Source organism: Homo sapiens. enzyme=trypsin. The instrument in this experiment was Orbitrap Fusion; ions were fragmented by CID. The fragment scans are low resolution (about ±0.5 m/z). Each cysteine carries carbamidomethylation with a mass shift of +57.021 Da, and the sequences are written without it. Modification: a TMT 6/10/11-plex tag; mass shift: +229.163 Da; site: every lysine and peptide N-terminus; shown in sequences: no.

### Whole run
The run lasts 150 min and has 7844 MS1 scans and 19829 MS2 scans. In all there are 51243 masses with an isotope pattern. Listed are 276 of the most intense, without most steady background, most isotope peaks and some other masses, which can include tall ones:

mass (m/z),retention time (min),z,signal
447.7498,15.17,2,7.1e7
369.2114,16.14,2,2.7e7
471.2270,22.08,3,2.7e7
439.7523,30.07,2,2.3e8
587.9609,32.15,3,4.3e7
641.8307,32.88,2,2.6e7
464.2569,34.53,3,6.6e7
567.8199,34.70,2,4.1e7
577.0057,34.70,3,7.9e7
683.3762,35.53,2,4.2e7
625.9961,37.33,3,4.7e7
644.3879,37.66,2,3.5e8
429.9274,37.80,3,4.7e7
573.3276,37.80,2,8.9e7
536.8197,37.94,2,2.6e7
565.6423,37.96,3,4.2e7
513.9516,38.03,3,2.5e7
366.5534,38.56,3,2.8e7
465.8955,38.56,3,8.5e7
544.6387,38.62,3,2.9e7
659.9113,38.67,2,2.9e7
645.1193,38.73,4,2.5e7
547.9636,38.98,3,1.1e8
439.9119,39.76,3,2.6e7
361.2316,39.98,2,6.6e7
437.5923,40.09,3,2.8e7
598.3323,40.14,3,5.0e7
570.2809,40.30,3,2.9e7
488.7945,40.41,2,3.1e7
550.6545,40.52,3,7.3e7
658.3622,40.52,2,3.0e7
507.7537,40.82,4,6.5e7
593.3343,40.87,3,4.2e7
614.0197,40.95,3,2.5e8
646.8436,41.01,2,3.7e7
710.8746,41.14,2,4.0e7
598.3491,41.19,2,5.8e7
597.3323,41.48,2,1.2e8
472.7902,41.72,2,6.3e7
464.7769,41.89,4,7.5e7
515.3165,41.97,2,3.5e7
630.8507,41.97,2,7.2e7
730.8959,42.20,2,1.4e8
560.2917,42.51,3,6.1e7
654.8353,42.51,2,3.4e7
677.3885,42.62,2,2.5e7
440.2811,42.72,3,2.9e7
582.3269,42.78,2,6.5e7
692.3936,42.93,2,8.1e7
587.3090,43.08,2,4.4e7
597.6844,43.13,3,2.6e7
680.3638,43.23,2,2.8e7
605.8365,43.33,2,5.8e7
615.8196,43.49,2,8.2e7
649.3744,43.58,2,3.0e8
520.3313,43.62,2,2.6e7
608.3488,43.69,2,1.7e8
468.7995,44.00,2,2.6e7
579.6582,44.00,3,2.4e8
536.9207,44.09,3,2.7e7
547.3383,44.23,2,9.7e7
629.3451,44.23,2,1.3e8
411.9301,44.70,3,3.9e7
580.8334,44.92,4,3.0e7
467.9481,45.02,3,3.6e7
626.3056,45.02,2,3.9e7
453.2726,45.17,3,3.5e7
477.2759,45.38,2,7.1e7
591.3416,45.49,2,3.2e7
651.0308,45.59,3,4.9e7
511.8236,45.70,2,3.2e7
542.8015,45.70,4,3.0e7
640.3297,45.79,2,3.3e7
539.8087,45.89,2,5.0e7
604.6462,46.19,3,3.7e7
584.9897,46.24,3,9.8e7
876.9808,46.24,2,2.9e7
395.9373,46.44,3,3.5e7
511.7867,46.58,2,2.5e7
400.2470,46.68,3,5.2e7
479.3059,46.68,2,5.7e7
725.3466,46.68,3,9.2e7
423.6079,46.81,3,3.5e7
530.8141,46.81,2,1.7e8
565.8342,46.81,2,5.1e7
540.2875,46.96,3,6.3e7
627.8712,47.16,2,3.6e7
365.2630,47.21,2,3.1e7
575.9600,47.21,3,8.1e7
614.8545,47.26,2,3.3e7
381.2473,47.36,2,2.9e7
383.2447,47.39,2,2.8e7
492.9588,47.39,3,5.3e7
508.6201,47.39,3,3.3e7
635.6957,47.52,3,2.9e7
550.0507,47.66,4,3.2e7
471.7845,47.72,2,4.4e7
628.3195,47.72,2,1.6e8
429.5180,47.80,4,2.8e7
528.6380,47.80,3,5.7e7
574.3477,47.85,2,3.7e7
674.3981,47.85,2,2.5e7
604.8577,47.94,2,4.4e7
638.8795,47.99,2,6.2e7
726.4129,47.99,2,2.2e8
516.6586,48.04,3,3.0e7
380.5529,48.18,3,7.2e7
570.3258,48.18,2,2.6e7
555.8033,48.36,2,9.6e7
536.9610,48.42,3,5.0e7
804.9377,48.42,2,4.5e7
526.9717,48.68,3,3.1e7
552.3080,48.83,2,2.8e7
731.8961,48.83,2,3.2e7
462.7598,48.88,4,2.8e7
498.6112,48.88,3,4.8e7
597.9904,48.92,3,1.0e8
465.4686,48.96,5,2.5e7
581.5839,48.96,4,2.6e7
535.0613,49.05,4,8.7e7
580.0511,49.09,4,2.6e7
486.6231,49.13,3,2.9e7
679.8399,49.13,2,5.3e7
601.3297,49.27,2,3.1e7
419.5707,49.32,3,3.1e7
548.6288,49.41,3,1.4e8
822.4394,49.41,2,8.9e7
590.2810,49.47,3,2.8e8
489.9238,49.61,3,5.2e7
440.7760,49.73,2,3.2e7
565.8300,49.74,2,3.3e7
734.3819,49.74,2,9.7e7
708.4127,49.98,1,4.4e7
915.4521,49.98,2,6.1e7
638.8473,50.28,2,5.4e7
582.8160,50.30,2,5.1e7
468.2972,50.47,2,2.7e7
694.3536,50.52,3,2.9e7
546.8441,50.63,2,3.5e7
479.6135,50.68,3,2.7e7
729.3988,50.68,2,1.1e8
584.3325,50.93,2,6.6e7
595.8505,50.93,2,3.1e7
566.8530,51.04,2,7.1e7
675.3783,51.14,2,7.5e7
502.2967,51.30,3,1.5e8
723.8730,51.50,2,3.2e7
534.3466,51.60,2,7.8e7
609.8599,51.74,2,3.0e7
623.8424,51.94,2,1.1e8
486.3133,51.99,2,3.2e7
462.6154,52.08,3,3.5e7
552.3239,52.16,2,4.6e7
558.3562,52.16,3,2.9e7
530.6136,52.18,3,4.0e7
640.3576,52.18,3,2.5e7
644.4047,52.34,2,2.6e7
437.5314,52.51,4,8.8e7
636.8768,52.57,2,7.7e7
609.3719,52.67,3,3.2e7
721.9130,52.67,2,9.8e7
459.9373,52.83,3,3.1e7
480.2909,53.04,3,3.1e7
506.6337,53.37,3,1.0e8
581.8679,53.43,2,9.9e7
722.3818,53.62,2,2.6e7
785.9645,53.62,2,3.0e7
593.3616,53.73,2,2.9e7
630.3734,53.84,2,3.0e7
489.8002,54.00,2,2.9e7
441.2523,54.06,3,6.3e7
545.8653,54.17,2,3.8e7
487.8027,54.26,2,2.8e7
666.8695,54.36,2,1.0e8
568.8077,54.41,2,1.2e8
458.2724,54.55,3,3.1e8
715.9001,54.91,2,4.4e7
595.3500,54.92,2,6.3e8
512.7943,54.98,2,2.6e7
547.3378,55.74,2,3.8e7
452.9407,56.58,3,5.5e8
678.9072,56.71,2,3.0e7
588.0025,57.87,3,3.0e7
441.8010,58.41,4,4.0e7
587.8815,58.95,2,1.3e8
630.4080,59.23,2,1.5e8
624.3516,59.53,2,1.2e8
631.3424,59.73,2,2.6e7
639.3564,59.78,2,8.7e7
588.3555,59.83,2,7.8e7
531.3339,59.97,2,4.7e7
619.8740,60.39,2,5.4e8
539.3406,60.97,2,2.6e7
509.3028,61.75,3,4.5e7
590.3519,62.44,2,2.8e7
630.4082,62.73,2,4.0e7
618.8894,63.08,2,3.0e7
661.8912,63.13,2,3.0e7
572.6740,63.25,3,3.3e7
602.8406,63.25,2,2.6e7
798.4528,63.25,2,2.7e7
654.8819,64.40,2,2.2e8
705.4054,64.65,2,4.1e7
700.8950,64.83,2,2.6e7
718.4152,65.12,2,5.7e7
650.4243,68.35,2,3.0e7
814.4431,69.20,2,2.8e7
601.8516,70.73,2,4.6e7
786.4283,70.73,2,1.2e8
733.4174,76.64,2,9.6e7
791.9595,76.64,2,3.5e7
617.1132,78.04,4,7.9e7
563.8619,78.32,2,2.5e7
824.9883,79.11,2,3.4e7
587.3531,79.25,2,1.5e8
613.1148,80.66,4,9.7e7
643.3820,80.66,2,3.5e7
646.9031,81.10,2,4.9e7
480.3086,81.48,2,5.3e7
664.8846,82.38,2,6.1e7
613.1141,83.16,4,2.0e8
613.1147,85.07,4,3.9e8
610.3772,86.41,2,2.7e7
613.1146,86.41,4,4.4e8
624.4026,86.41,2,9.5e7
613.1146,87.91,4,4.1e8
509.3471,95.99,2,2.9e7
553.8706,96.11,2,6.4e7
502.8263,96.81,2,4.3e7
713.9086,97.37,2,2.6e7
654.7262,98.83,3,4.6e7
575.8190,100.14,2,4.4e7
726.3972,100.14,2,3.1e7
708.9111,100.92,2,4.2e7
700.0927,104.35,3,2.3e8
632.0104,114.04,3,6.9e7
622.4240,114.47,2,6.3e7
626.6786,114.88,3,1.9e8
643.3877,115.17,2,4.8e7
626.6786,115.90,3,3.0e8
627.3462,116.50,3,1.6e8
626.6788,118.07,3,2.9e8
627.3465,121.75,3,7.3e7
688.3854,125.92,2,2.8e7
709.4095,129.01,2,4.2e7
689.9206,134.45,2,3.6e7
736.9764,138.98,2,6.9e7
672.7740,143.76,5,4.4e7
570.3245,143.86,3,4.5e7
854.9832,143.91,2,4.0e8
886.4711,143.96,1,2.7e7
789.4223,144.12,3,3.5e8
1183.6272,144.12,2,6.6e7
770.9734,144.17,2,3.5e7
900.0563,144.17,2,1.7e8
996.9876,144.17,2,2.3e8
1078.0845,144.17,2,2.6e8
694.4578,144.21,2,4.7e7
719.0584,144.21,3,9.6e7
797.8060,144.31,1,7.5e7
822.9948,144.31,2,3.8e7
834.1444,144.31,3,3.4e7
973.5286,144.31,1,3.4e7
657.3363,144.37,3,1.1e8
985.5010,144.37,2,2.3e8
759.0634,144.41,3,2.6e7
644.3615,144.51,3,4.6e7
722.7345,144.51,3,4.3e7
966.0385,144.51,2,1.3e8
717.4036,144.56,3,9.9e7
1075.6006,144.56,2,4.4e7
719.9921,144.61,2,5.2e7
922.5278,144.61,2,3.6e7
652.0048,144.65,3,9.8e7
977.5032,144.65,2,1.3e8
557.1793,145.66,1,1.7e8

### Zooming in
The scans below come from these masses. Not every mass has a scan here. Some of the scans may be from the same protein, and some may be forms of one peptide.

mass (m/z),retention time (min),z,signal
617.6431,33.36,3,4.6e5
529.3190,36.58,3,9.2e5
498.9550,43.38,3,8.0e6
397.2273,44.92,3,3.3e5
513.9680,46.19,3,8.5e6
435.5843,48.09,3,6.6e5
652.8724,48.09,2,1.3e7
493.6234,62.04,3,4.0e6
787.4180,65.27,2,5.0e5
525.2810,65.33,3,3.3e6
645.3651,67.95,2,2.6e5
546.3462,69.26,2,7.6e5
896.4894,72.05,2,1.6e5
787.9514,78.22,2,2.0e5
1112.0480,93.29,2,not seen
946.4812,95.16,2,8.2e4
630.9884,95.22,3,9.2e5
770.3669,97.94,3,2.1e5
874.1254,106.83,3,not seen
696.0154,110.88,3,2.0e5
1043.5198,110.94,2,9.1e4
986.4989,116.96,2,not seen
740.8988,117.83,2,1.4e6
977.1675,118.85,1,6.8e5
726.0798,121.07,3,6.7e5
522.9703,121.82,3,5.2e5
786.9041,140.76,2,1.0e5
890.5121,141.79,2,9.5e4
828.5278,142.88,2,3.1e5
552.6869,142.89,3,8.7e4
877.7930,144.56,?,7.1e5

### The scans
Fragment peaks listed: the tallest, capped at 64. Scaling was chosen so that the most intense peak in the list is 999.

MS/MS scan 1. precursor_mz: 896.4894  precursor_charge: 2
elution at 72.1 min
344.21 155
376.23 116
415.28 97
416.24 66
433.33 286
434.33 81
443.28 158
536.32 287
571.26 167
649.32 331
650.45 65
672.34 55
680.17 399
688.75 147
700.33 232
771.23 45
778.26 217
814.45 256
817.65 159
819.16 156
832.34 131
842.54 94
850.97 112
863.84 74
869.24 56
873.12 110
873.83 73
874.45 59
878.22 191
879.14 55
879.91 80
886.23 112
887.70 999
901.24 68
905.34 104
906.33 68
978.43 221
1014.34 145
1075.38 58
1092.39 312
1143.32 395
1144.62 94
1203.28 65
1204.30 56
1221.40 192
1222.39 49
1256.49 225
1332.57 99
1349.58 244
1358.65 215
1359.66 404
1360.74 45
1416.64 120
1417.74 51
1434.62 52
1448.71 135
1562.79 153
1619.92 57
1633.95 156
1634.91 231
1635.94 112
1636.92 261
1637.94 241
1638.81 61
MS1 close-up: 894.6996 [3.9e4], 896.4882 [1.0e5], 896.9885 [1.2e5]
Assignments: 887.70 -> precursor-H2O 2+, 1143.32 -> b(8), 649.32 -> y(3), 1092.39 -> y(7), 536.32 -> y(2), 814.45 -> b(5), 1349.58 -> y(9), 700.33 -> b(4), 1256.49 -> b(9), 978.43 -> y(6), 778.26 -> y(4), 1221.40 -> y(8), 571.26 -> b(3), 443.28 -> b(2), 344.21 -> b(1), 1014.34 -> b(7), 1448.71 -> y(10), 1416.64 -> b(10), 376.23 -> y(1), 1332.57 -> y(9)-NH3, 415.28 -> a(2), 901.24 -> b(6), 650.45 -> y(3) iso1, 874.45 -> y(5)-NH3, 1075.38 -> y(7)-NH3, 672.34 -> a(4), 1417.74 -> b(10) iso1, 1222.39 -> y(8) iso1
Best candidate: NVQENSLEICK
Match confidence: 0.99
Other possibilities: none found

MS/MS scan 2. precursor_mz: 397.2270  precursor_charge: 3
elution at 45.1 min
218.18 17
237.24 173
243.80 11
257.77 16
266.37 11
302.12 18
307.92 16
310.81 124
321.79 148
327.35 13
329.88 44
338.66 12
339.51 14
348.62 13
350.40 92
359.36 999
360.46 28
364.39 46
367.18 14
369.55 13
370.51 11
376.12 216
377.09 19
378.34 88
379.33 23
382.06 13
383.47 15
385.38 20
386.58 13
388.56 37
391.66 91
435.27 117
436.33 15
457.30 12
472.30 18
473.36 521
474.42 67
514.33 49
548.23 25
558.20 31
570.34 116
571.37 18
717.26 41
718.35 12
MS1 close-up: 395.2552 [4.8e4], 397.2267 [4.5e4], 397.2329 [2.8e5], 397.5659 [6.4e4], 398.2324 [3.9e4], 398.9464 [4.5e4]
Assignments: 473.36 -> y(4) or b(2), 237.24 -> y(4) 2+ or b(2) 2+, 310.81 -> b(3) 2+, 570.34 -> y(5), 350.40 -> b(4)-H2O 2+ or y(6)-H2O 2+, 391.66 -> precursor-H2O 3+, 571.37 -> y(5) iso1
Best candidate: RSM(+15.99)PNLAR
Match confidence: 0.75
Other possibilities: none found

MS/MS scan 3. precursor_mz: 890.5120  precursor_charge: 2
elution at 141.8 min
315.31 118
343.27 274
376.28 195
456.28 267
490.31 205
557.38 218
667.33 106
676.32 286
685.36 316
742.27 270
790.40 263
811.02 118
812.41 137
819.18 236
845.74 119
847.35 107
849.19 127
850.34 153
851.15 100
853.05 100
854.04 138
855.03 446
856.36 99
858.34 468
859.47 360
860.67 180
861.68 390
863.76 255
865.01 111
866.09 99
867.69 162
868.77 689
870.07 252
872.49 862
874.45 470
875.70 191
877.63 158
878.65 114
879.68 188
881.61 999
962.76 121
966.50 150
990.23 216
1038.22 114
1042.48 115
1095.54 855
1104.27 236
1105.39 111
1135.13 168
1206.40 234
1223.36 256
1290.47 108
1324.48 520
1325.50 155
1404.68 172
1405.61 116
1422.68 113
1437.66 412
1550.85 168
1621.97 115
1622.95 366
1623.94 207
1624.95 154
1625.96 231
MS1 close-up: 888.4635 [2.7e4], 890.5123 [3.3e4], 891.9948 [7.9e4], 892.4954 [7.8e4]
Assignments: 881.61 -> precursor-H2O 2+, 1095.54 -> y(7), 1324.48 -> y(9), 1437.66 -> y(10), 685.36 -> b(4), 676.32 -> y(3), 343.27 -> b(1), 742.27 -> b(5), 456.28 -> b(2), 790.40 -> y(4), 557.38 -> b(3), 490.31 -> y(2), 376.28 -> y(1), 1404.68 -> b(10), 1325.50 -> y(9) iso1, 315.31 -> a(1), 1405.61 -> b(10) iso1, 667.33 -> b(4)-H2O
Best candidate: LLTQGFTNWNK
Match confidence: 0.99
Other possibilities: none found

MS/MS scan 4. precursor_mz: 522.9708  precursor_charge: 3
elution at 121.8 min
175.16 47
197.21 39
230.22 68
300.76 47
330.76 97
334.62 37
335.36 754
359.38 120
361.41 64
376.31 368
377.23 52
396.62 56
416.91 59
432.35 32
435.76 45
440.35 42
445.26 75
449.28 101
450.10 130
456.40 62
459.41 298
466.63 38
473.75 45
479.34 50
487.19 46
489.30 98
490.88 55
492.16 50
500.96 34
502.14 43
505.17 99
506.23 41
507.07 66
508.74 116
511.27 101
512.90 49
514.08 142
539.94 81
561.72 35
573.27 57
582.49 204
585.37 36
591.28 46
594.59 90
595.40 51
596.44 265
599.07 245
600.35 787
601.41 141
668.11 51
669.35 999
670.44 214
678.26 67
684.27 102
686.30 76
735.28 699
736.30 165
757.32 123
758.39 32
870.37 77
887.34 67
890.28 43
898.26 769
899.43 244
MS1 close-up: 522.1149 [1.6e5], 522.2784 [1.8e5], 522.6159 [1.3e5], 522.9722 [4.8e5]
Assignments: 669.35 -> b(3), 335.36 -> b(3) 2+, 376.31 -> y(1), 596.44 -> b(7) 2+, 670.44 -> b(3) iso1, 450.10 -> y(5) 2+, 359.38 -> b(1) or y(1)-NH3, 489.30 -> y(2), 539.94 -> b(6) 2+, 377.23 -> y(1) iso1
Best candidate: EFYVYFLK
Match confidence: 0.90
Other possibilities: none found

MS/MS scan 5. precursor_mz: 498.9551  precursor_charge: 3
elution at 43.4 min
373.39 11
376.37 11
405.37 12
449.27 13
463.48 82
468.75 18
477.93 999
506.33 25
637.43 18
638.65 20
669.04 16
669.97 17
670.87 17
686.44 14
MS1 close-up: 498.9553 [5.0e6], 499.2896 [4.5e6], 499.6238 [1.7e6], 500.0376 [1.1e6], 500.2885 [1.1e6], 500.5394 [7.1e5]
Assignments: 506.33 -> b(2)
Best candidate: FEM(+15.99)RPNVK
Match confidence: 0.90
Other possibilities: none found

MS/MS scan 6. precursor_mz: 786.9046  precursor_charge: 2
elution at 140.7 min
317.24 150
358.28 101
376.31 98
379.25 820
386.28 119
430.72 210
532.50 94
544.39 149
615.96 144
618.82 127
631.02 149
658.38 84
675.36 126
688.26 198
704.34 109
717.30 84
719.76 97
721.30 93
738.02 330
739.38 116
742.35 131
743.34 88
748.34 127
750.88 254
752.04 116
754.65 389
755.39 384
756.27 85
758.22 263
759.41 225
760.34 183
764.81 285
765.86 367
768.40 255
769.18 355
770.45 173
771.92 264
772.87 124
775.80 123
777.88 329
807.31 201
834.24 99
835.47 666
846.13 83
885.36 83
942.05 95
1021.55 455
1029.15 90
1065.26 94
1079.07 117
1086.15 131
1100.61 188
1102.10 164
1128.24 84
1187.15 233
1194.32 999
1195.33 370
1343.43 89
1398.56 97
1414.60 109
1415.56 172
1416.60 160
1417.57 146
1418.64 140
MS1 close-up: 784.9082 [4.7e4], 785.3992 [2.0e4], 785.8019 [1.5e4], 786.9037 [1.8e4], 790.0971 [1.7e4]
Assignments: 1194.32 -> b(10), 379.25 -> y(3), 835.47 -> b(7), 1195.33 -> b(10) iso1, 738.02 -> y(6), 777.88 -> precursor-H2O 2+, 1187.15 -> y(11), 688.26 -> b(6), 631.02 -> b(5), 544.39 -> b(4), 1086.15 -> y(10), 386.28 -> b(2), 358.28 -> a(2), 1398.56 -> b(12), 942.05 -> y(8), 1029.15 -> y(9), 885.36 -> y(7)
Best candidate: GVTGSGFPFDFGR
Match confidence: 0.99
Other possibilities: none found

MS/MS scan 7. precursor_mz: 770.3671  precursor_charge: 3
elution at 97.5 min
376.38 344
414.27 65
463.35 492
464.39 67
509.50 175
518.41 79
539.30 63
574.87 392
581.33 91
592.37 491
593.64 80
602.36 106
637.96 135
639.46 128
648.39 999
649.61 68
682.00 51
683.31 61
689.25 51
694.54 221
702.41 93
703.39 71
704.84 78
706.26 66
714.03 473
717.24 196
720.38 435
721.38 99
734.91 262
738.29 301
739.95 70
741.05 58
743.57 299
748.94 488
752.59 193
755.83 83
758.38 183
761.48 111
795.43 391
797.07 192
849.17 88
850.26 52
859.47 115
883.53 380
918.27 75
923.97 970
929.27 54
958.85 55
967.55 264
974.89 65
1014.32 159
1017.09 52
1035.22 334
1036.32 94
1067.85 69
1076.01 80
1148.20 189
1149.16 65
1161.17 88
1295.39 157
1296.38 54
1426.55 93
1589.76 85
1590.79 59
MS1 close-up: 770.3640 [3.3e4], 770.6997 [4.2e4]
Assignments: 648.39 -> b(10) 2+, 923.97 -> b(14) 2+, 463.35 -> y(2), 592.37 -> y(3), 714.03 -> b(11) 2+, 720.38 -> y(4), 574.87 -> b(9) 2+, 795.43 -> b(12) 2+, 883.53 -> y(5), 376.38 -> y(1), 1035.22 -> b(8), 967.55 -> b(15) 2+, 509.50 -> b(8)-H2O 2+, 1014.32 -> y(6), 1295.39 -> b(10), 637.96 -> y(8) 2+, 639.46 -> b(10)-H2O 2+, 859.47 -> b(13) 2+, 602.36 -> b(4), 721.38 -> y(4) iso1, 1036.32 -> b(8) iso1, 702.41 -> y(4)-H2O, 1426.55 -> b(11), 581.33 -> y(7) 2+, 849.17 -> b(6), 1589.76 -> b(12), 518.41 -> b(8) 2+, 704.84 -> b(11)-H2O 2+, 918.27 -> b(7)-H2O, 464.39 -> y(2) iso1, 1590.79 -> b(12) iso1, 1296.38 -> b(10) iso1, 850.26 -> b(6) iso1, 689.25 -> b(5)
Best candidate: ADGESCSVLM(+15.99)MYQESK
Match confidence: 0.99
Other possibilities: none found

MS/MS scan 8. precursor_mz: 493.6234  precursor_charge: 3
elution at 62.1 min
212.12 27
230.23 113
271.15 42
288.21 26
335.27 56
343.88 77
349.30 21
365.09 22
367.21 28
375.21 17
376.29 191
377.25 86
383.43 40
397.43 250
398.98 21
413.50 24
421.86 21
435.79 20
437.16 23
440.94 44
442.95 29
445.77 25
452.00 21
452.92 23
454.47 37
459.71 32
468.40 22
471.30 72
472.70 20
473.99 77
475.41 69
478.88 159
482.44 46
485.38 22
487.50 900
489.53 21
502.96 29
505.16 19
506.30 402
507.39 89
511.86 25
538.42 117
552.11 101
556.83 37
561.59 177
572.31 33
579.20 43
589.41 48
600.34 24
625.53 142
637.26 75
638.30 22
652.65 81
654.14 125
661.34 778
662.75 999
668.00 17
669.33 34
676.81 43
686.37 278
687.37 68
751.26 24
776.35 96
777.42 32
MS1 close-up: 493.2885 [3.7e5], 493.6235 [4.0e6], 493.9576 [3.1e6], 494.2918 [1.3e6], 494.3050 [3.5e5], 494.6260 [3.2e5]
Assignments: 487.50 -> y(6) 2+, 506.30 -> b(2), 686.37 -> y(4), 397.43 -> b(4) 2+, 376.29 -> y(1), 552.11 -> y(7) 2+ or b(7) 2+, 507.39 -> b(2) iso1, 637.26 -> b(3), 475.41 -> y(2), 687.37 -> y(4) iso1, 589.41 -> y(3), 445.77 -> b(5) 2+, 638.30 -> b(3) iso1, 349.30 -> a(1), 421.86 -> y(5) 2+
Best candidate: FEMRPNVK
Match confidence: 0.99
Other possibilities: none found

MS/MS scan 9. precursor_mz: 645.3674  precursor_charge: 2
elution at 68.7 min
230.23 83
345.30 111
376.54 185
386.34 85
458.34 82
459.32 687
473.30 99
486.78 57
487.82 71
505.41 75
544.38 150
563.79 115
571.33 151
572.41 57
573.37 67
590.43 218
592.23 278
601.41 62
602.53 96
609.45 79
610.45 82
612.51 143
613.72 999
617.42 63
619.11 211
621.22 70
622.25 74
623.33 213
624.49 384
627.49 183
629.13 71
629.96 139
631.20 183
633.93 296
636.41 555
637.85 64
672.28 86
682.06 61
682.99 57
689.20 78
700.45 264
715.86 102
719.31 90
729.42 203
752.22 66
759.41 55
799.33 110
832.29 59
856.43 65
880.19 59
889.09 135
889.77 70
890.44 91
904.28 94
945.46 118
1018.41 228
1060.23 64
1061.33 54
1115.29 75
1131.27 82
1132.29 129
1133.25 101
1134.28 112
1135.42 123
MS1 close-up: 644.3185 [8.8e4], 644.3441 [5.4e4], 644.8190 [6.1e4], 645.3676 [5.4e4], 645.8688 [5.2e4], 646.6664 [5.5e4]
Assignments: 636.41 -> precursor-H2O 2+, 700.45 -> b(4), 590.43 -> y(6), 571.33 -> b(3), 945.46 -> y(9), 345.30 -> b(1), 799.33 -> b(5), 473.30 -> y(9) 2+ or y(5)-H2O, 719.31 -> y(7), 672.28 -> a(4), 458.34 -> b(2), 573.37 -> y(6)-NH3, 856.43 -> b(6), 832.29 -> y(8)
Best candidate: DLLEVGTASR
Match confidence: 0.99
Other possibilities: none found

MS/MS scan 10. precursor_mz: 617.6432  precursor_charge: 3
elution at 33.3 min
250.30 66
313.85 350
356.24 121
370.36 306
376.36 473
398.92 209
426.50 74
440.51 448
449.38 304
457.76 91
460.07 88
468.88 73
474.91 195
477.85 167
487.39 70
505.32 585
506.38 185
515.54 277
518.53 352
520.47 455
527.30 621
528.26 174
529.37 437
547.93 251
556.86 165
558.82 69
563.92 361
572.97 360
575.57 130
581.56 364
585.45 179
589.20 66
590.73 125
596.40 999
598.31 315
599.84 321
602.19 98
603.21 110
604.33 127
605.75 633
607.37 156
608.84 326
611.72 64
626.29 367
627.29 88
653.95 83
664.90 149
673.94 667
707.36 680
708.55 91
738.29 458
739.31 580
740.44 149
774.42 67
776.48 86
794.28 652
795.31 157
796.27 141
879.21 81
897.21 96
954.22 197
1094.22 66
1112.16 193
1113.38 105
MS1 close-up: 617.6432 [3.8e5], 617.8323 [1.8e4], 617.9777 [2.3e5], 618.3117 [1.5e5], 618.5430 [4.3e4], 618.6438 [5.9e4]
Assignments: 707.36 -> y(4), 673.94 -> b(10) 2+, 794.28 -> y(5), 527.30 -> b(2), 505.32 -> y(2), 739.31 -> b(4), 376.36 -> y(1), 738.29 -> b(11) 2+, 529.37 -> b(7) 2+, 626.29 -> b(3), 563.92 -> b(8)-H2O 2+, 572.97 -> b(8) 2+, 313.85 -> b(3) 2+, 598.31 -> a(3), 370.36 -> b(4) 2+, 449.38 -> b(6) 2+, 547.93 -> y(8)-H2O 2+, 398.92 -> b(5) 2+, 954.22 -> y(6), 506.38 -> y(2) iso1, 477.85 -> y(6) 2+, 556.86 -> y(8) 2+, 795.31 -> y(5) iso1, 607.37 -> b(9)-H2O 2+, 740.44 -> b(4) iso1, 664.90 -> b(10)-H2O 2+, 604.33 -> y(9)-H2O 2+, 603.21 -> y(3)-NH3, 708.55 -> y(4) iso1, 627.29 -> b(3) iso1, 653.95 -> y(10)-H2O 2+, 468.88 -> y(6)-H2O 2+, 487.39 -> y(2)-H2O, 611.72 -> precursor-H2O 3+
Best candidate: CHVIGTCSSDEK
Match confidence: 0.99
Other possibilities: none found

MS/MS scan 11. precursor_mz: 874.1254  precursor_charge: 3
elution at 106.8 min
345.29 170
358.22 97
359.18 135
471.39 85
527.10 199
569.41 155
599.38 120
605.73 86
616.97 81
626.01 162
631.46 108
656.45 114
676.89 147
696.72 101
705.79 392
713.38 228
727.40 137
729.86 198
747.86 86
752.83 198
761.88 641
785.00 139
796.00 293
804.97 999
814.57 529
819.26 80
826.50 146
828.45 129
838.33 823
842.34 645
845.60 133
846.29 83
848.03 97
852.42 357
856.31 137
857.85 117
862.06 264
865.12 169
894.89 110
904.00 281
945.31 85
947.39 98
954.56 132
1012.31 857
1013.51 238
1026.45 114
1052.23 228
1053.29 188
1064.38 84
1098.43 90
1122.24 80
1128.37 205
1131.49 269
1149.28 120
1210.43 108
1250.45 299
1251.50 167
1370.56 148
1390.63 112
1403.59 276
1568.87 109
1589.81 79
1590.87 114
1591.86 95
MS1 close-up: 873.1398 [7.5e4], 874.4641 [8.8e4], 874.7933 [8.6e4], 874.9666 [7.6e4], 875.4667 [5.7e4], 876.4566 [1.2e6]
Assignments: 804.97 -> y(15) 2+, 1012.31 -> b(7), 814.57 -> b(5), 705.79 -> y(13) 2+, 1250.45 -> y(12), 904.00 -> y(17) 2+, 1131.49 -> b(19) 2+, 1052.23 -> y(10), 713.38 -> y(7), 1053.29 -> y(10) iso1, 1251.50 -> y(12) iso1, 626.01 -> y(12) 2+, 1370.56 -> b(10), 826.50 -> y(8), 785.00 -> b(12) 2+, 727.40 -> b(4), 359.18 -> y(3), 954.56 -> b(15) 2+, 599.38 -> b(3), 1026.45 -> b(17) 2+, 894.89 -> y(17)-H2O 2+, 1210.43 -> b(9), 947.39 -> y(18) 2+, 358.22 -> b(1), 945.31 -> b(15)-H2O 2+, 1122.24 -> b(19)-H2O 2+
Best candidate: QLQQSPTPTCPTPELGSPLPSR
Match confidence: 0.99
Other possibilities: none found

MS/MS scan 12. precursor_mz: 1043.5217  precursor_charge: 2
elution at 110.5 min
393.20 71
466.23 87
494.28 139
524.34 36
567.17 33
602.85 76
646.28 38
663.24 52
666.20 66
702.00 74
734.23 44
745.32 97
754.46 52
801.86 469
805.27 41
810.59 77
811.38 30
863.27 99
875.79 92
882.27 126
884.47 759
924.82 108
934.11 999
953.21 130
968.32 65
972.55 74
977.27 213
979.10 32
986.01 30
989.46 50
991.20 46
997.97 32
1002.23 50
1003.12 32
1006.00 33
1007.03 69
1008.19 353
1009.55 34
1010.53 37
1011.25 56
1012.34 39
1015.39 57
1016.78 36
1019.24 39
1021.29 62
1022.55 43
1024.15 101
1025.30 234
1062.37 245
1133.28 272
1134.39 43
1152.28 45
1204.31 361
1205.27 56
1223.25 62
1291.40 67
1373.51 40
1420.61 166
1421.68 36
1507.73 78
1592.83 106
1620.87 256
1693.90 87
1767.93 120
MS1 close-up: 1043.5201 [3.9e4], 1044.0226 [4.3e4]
Assignments: 934.11 -> b(7), 1204.31 -> b(11), 1133.28 -> b(10), 1620.87 -> b(15), 1062.37 -> b(9), 1420.61 -> b(13), 494.28 -> b(2), 953.21 -> y(9), 882.27 -> y(8), 1767.93 -> b(16), 1592.83 -> y(17), 1024.15 -> y(10), 863.27 -> b(6), 1693.90 -> y(18), 466.23 -> y(4) or a(2), 1507.73 -> b(14), 393.20 -> b(1), 1291.40 -> b(12), 666.20 -> y(6), 1205.27 -> b(11) iso1, 991.20 -> b(8), 1152.28 -> y(12), 1421.68 -> b(13) iso1
Best candidate: YTPSGQAGAAASESLFVSN
Match confidence: 0.99
Other possibilities: none found

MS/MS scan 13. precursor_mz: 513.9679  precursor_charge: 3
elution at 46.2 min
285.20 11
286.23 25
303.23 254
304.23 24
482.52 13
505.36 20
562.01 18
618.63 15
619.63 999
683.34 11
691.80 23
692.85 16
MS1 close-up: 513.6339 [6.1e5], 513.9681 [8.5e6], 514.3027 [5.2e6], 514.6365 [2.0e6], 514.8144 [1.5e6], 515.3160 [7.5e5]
Assignments: 619.63 -> b(7) 2+, 303.23 -> y(2), 286.23 -> y(2)-NH3, 505.36 -> b(5) 2+
Best candidate: KTSSFLDQR
Match confidence: 0.99
Other possibilities: none found

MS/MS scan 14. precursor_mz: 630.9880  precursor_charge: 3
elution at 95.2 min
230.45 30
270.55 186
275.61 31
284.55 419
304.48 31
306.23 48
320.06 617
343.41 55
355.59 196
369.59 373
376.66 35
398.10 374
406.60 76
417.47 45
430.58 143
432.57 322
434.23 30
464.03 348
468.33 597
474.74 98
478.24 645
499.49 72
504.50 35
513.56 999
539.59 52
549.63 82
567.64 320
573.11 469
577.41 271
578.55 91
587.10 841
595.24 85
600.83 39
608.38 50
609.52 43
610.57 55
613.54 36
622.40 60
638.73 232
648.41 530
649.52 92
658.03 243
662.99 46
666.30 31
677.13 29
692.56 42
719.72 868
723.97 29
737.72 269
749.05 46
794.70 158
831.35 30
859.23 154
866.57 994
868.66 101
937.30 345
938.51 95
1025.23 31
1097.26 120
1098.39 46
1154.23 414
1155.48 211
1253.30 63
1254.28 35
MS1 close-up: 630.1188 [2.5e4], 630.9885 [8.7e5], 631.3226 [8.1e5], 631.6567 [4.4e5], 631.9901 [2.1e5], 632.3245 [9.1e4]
Assignments: 513.56 -> b(8) 2+, 866.57 -> y(7), 719.72 -> y(6), 587.10 -> b(9) 2+, 478.24 -> b(7) 2+, 320.06 -> b(4) 2+, 648.41 -> y(5), 284.55 -> b(3) 2+, 398.10 -> b(6) 2+, 369.59 -> b(5) 2+, 567.64 -> b(3), 577.41 -> y(4), 737.72 -> b(5), 658.03 -> b(11) 2+, 638.73 -> b(4), 794.70 -> b(6) or b(13) 2+, 859.23 -> b(14) 2+, 430.58 -> b(2), 649.52 -> y(5) iso1, 578.55 -> y(4) iso1, 549.63 -> y(9) 2+, 622.40 -> b(10) 2+, 610.57 -> a(4), 343.41 -> b(1), 539.59 -> a(3), 662.99 -> y(12) 2+, 417.47 -> y(3), 613.54 -> b(10)-H2O 2+, 504.50 -> b(8)-H2O 2+, 304.48 -> y(2)
Best candidate: LSHAVGCAFAACLER
Match confidence: 0.99
Other possibilities: none found

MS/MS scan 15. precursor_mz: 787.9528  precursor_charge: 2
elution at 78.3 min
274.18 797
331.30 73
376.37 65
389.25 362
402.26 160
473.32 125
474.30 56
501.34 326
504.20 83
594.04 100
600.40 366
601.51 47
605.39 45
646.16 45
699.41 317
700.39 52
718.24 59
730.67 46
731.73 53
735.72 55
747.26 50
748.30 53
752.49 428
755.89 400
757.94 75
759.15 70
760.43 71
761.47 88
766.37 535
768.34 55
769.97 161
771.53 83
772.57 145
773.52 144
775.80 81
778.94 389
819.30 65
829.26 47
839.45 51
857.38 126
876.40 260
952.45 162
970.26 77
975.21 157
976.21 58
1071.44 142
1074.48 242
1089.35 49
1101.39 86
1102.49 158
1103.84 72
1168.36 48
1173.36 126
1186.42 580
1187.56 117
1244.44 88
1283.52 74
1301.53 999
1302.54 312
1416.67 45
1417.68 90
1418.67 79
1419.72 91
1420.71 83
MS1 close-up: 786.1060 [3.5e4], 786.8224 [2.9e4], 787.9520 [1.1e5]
Assignments: 1301.53 -> b(11), 274.18 -> y(2), 1186.42 -> b(10), 778.94 -> precursor-H2O 2+, 600.40 -> b(4), 389.25 -> y(3), 501.34 -> b(3), 699.41 -> b(5), 1302.54 -> b(11) iso1, 876.40 -> y(8), 1074.48 -> y(10), 952.45 -> b(8)-H2O, 402.26 -> b(2), 975.21 -> y(9), 1071.44 -> b(9), 857.38 -> b(7), 1173.36 -> y(11), 473.32 -> a(3), 1187.56 -> b(10) iso1, 1244.44 -> y(12), 504.20 -> y(4), 1283.52 -> b(11)-H2O, 331.30 -> b(1), 819.30 -> y(7), 718.24 -> y(6), 976.21 -> y(9) iso1, 839.45 -> b(7)-H2O, 601.51 -> b(4) iso1, 605.39 -> y(5)
Best candidate: TAVVVGTITDDVR
Match confidence: 0.99
Other possibilities: none found

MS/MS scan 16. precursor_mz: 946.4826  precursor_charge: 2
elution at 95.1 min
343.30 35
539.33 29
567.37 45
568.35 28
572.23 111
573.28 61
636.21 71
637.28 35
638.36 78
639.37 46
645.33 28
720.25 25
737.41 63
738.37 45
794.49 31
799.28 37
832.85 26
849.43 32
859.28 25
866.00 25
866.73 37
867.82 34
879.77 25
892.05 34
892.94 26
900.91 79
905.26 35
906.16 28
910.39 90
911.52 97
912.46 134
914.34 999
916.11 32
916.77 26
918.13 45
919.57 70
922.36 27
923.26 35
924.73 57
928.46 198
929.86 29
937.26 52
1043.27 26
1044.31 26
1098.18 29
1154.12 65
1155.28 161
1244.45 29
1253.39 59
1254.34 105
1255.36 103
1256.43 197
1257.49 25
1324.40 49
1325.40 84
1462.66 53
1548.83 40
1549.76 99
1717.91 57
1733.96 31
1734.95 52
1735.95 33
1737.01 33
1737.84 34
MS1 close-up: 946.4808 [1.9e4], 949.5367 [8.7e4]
Assignments: 638.36 -> b(4), 737.41 -> b(5), 1253.39 -> y(11), 1324.40 -> y(12), 567.37 -> b(3), 539.33 -> a(3)
Best candidate: LSHAVGCAFAACLER selected as M+1
Match confidence: 0.90
Other possibilities: none found

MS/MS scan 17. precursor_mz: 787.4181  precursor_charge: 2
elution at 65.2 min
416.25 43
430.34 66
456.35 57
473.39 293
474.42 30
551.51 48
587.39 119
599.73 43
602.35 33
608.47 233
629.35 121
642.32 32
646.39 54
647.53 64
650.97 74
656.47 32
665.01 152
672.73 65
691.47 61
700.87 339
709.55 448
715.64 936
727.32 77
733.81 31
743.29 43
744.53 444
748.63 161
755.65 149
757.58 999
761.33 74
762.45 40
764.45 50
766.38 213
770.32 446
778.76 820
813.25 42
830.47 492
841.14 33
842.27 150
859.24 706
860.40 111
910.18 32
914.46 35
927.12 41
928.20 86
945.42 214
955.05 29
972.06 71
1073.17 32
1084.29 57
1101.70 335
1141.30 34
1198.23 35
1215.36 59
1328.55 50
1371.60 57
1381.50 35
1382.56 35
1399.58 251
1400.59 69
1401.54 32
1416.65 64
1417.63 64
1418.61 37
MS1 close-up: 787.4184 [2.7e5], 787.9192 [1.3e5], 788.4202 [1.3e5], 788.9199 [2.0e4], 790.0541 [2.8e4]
Assignments: 715.64 -> y(6), 778.76 -> precursor-H2O 2+, 859.24 -> b(5), 830.47 -> y(7), 744.53 -> b(4), 1101.70 -> y(9), 473.39 -> y(4) or b(2), 1399.58 -> b(10), 608.47 -> b(8) 2+, 945.42 -> y(8), 665.01 -> b(9) 2+, 629.35 -> b(3), 860.40 -> b(5) iso1, 1400.59 -> b(10) iso1, 416.25 -> b(1), 602.35 -> y(5)
Best candidate: WGRDDIENIAR
Match confidence: 0.99
Other possibilities: none found

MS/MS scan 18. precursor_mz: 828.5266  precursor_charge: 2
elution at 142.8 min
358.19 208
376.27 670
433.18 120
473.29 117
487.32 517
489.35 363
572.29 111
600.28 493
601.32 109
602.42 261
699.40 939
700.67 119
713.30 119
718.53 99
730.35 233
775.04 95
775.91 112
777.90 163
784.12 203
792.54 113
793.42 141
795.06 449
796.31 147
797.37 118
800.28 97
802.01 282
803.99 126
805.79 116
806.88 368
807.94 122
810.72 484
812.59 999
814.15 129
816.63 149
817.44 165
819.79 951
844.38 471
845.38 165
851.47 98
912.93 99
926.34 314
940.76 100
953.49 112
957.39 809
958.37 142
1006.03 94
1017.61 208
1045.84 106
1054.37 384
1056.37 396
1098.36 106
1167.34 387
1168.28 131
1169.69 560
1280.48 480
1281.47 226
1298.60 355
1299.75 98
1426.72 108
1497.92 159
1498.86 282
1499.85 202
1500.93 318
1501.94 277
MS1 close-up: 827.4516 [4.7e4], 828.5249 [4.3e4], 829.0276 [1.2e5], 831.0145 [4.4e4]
Assignments: 812.59 -> b(5), 819.79 -> precursor-H2O 2+, 699.40 -> b(4), 957.39 -> y(6), 376.27 -> y(1), 1169.69 -> y(8), 487.32 -> b(2), 600.28 -> b(3), 1280.48 -> b(9), 844.38 -> y(5), 1056.37 -> y(7), 1167.34 -> b(8), 1054.37 -> b(7), 489.35 -> y(2), 1298.60 -> y(9), 926.34 -> b(6), 602.42 -> y(3), 730.35 -> y(4), 1281.47 -> b(9) iso1, 358.19 -> b(1) or y(1)-H2O, 845.38 -> y(5) iso1, 958.37 -> y(6) iso1, 1168.28 -> b(8) iso1, 713.30 -> y(4)-NH3, 572.29 -> a(3), 601.32 -> b(3) iso1, 1299.75 -> y(9) iso1
Best candidate: QELVLNQLIK
Match confidence: 0.99
Other possibilities: none found

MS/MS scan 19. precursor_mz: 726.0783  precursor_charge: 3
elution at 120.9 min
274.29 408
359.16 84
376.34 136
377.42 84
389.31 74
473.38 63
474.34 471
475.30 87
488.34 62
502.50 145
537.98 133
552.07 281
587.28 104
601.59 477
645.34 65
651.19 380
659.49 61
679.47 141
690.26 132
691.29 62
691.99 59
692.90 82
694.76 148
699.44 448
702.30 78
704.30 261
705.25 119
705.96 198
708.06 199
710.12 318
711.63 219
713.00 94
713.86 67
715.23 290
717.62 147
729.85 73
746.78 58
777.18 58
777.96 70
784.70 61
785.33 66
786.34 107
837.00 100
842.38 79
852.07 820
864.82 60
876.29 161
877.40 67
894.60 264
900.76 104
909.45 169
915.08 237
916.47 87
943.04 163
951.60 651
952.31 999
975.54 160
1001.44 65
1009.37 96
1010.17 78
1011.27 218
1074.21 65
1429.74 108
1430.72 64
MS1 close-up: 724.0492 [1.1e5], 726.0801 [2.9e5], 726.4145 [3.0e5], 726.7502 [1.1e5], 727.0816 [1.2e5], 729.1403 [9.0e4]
Compared with scan 15, this peptide measures about 601.32 Da heavier. The peaks in common include that scan's y(2), y(3), y(8) and y(9).
Assignments: 952.31 -> b(14) 2+, 852.07 -> y(14) 2+, 601.59 -> b(7) 2+, 474.34 -> b(2), 274.29 -> y(2), 651.19 -> b(8) 2+, 552.07 -> b(6) 2+, 894.60 -> b(13) 2+, 909.45 -> y(15) 2+, 943.04 -> b(14)-H2O 2+, 876.29 -> y(8), 975.54 -> y(9), 502.50 -> b(5) 2+, 679.47 -> b(9) 2+, 537.98 -> y(10) 2+, 786.34 -> b(11) 2+, 900.76 -> y(15)-H2O 2+, 587.28 -> y(11) 2+ or y(5)-H2O, 837.00 -> b(12) 2+, 475.30 -> b(2) iso1, 359.16 -> b(1), 389.31 -> y(3), 729.85 -> b(10) 2+, 877.40 -> y(8) iso1, 488.34 -> y(9) 2+
Best candidate: EN(+0.98)KTAVVVGTITDDVR
Match confidence: 0.98
Other possibilities: none found

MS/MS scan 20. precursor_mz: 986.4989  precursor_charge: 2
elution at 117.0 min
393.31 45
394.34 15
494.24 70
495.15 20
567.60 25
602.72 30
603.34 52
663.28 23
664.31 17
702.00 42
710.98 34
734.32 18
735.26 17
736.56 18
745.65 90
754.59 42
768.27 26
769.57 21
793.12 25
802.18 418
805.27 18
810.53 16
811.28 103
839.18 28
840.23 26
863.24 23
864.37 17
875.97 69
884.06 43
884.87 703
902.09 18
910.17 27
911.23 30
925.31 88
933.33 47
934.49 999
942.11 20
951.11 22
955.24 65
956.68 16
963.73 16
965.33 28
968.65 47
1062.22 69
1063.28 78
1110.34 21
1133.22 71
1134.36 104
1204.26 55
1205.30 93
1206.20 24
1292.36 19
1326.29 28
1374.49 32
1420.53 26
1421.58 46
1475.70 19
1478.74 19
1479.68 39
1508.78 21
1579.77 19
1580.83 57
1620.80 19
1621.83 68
Compared with scan 12, the neutral mass is about 114.05 Da lighter. The peaks in common include that scan's b(2), b(6), b(7), b(9), b(11) and b(13). Moved by the same mass: that scan's y(8) to 768.27 (y(7) here), y(9) to 839.18 (y(8) here), y(10) to 910.17 (y(9) here).
Assignments: 934.49 -> b(7), 494.24 -> b(2), 1062.22 -> b(9), 1204.26 -> b(11), 839.18 -> y(8), 910.17 -> y(9), 768.27 -> y(7), 1420.53 -> b(13), 663.28 -> y(6)-H2O, 863.24 -> b(6), 495.15 -> b(2) iso1
Best candidate: YTPSGQAGAAASESLFVS
Match confidence: 0.99
Other possibilities: none found

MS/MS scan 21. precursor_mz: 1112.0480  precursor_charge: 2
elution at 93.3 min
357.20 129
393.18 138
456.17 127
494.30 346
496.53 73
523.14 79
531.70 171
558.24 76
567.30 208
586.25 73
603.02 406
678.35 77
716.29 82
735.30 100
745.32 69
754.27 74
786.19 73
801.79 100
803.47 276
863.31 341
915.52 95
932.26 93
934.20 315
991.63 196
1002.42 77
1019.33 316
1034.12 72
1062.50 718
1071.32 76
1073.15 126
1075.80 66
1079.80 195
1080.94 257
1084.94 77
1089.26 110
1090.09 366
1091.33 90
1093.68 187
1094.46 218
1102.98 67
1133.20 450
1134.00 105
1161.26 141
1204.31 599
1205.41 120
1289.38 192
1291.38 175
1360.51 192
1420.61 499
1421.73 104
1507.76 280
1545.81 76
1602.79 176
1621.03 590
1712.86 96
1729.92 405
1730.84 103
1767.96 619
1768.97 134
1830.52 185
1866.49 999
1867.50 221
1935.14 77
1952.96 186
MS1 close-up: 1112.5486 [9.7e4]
Against scan 12, this peptide measures about 137.05 Da heavier. Recurring here: that scan's b(8), b(9), b(10), b(11), b(12), b(13), b(14) and b(16). Shifted by that mass: that scan's y(6) to 803.47 (y(7) here), y(8) to 1019.33 (y(9) here), y(9) to 1090.09 (y(10) here), y(10) to 1161.26 (y(11) here), y(12) to 1289.38 (y(13) here).
Assignments: 1062.50 -> b(9), 1767.96 -> b(16), 1204.31 -> b(11), 1420.61 -> b(13), 1133.20 -> b(10), 603.02 -> y(5), 1729.92 -> y(18), 1090.09 -> y(10), 494.30 -> b(2), 863.31 -> b(6), 1019.33 -> y(9), 934.20 -> b(7), 1507.76 -> b(14), 803.47 -> y(7), 991.63 -> b(8), 1360.51 -> y(14), 1289.38 -> y(13), 1830.52 -> y(19), 1602.79 -> b(15)-H2O, 1291.38 -> b(12), 1161.26 -> y(11), 393.18 -> b(1), 1768.97 -> b(16) iso1, 357.20 -> y(3), 456.17 -> y(4), 1205.41 -> b(11) iso1, 1421.73 -> b(13) iso1, 1730.84 -> y(18) iso1, 735.30 -> b(5), 932.26 -> y(8), 716.29 -> y(6), 1002.42 -> y(9)-NH3, 678.35 -> b(4), 1545.81 -> y(16), 586.25 -> y(5)-NH3, 786.19 -> y(7)-NH3, 1102.98 -> precursor-H2O 2+
Best candidate: YTPSGQAGAAASESLFVSNH
Match confidence: 0.99
Other possibilities: none found

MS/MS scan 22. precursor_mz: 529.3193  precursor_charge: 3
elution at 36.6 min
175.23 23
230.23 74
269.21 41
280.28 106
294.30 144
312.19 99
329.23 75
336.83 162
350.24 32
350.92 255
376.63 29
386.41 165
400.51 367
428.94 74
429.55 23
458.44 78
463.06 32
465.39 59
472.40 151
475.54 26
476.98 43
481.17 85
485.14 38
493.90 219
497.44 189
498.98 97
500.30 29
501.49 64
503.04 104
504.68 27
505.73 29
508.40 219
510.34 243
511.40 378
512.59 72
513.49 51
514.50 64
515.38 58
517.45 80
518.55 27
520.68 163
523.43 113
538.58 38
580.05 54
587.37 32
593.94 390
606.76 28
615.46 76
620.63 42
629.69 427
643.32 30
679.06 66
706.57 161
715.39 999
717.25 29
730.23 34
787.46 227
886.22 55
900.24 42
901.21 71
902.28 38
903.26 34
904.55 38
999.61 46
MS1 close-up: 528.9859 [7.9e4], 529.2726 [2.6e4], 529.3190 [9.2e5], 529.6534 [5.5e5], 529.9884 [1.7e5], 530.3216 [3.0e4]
Assignments: 629.69 -> b(8) 2+, 593.94 -> b(7) 2+, 400.51 -> b(3) 2+ or y(4), 350.92 -> b(2) 2+, 787.46 -> y(8), 706.57 -> b(10) 2+, 472.40 -> b(5) 2+, 294.30 -> b(1) 2+, 523.43 -> precursor-H2O 3+, 312.19 -> y(3)-NH3, 329.23 -> y(3), 999.61 -> y(10), 730.23 -> y(7), 587.37 -> b(1), 643.32 -> y(6), 500.30 -> y(10) 2+, 175.23 -> y(1)
Best candidate: KLVGSDQAPGR
Match confidence: 0.99
Other possibilities: none found

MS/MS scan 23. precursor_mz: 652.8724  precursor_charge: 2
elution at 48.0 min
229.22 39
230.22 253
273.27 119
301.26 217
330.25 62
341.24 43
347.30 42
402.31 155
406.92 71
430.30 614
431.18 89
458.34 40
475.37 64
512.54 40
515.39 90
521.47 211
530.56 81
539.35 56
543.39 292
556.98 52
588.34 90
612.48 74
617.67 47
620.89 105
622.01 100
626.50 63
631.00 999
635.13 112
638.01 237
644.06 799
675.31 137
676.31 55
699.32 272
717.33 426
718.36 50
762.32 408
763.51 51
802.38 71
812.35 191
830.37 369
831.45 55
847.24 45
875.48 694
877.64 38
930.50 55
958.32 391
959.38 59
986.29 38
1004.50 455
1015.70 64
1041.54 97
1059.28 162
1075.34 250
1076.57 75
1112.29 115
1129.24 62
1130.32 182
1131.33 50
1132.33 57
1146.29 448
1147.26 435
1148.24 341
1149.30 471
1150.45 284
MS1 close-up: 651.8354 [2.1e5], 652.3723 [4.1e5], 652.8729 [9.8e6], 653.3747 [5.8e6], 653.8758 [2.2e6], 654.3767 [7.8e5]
Assignments: 644.06 -> precursor-H2O 2+, 875.48 -> y(8), 430.30 -> b(2), 1004.50 -> y(9), 717.33 -> b(5), 762.32 -> y(7), 958.32 -> b(7), 830.37 -> b(6), 543.39 -> b(3), 699.32 -> b(5)-H2O, 301.26 -> b(1), 812.35 -> b(6)-H2O, 1130.32 -> b(9), 1059.28 -> b(8), 402.31 -> a(2), 675.31 -> y(6), 273.27 -> a(1), 1041.54 -> b(8)-H2O, 515.39 -> a(3), 588.34 -> y(5), 431.18 -> b(2) iso1, 612.48 -> b(4)-H2O, 802.38 -> a(6), 475.37 -> y(4), 330.25 -> y(3)-NH3, 959.38 -> b(7) iso1, 831.45 -> b(6) iso1, 676.31 -> y(6) iso1, 930.50 -> a(7), 763.51 -> y(7) iso1, 718.36 -> b(5) iso1, 1131.33 -> b(9) iso1, 347.30 -> y(3)
Best candidate: AELSSLQTAR
Match confidence: 0.99
Other possibilities: none found

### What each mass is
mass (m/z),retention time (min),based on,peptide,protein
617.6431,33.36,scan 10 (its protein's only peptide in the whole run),CHVIGTCSSDEK,PTGR3 (rests on one peptide)
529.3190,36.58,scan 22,KLVGSDQAPGR,RABL6
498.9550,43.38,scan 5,FEM(+15.99)RPNVK,NPR3
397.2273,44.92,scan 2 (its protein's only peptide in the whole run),RSM(+15.99)PNLAR (uncertain),"SLAIN1, if the peptide is right (rests on one peptide)"
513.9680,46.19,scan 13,KTSSFLDQR,ECE1
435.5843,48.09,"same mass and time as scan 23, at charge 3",AELSSLQTAR,MYH14
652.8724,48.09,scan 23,AELSSLQTAR,MYH14
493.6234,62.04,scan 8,FEMRPNVK,NPR3
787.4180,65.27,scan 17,WGRDDIENIAR,SMARCA5
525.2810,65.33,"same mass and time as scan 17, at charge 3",WGRDDIENIAR,SMARCA5
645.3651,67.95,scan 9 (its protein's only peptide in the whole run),DLLEVGTASR,KIF7 (rests on one peptide)
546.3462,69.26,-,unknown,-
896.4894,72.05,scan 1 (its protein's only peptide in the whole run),NVQENSLEICK,DHX57 (rests on one peptide)
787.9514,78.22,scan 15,TAVVVGTITDDVR,RPL18
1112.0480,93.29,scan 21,YTPSGQAGAAASESLFVSNH,ALDOA
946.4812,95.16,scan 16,LSHAVGCAFAACLER selected as M+1,NUMBL (or a close relative)
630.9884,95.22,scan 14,LSHAVGCAFAACLER,NUMBL (or a close relative)
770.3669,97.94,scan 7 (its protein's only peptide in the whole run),ADGESCSVLM(+15.99)MYQESK,"SERPINC1 of Bos taurus, a contaminant (rests on one peptide)"
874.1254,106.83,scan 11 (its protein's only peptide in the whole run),QLQQSPTPTCPTPELGSPLPSR,CDAN1 (rests on one peptide)
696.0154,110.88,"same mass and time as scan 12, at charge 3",YTPSGQAGAAASESLFVSN,ALDOA
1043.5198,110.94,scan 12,YTPSGQAGAAASESLFVSN,ALDOA
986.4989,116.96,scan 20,YTPSGQAGAAASESLFVS,ALDOA
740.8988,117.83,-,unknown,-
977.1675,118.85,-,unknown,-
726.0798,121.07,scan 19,EN(+0.98)KTAVVVGTITDDVR,RPL18
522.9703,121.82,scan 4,EFYVYFLK,HAUS3
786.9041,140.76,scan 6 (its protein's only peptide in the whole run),GVTGSGFPFDFGR,TBC1D2B (rests on one peptide)
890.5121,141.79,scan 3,LLTQGFTNWNK,SMARCA5
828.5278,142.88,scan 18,QELVLNQLIK,HAUS3
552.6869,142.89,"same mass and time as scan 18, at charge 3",QELVLNQLIK,HAUS3
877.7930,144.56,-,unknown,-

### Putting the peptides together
- Scans 3 and 17: 2 peptides of SWI/SNF-related matrix-associated actin-dependent regulator of chromatin subfamily A member 5 (SMARCA5, O60264). These scans cover residues 837-847 and 860-870 of its 1052 residues.
- Scans 4 and 18: 2 peptides of HAUS augmin-like complex subunit 3 (HAUS3, Q68CZ6). These scans cover residues 370-379 and 571-578 of its 603 residues.
- Scans 12, 20 and 21: 3 peptides of Fructose-bisphosphate aldolase A (ALDOA, P04075). These scans cover residues 343-362 of its 364 residues.
- Scans 15 and 19: 2 peptides of Large ribosomal subunit protein eL18 (RPL18, Q07020). These scans cover residues 76-91 of its 188 residues.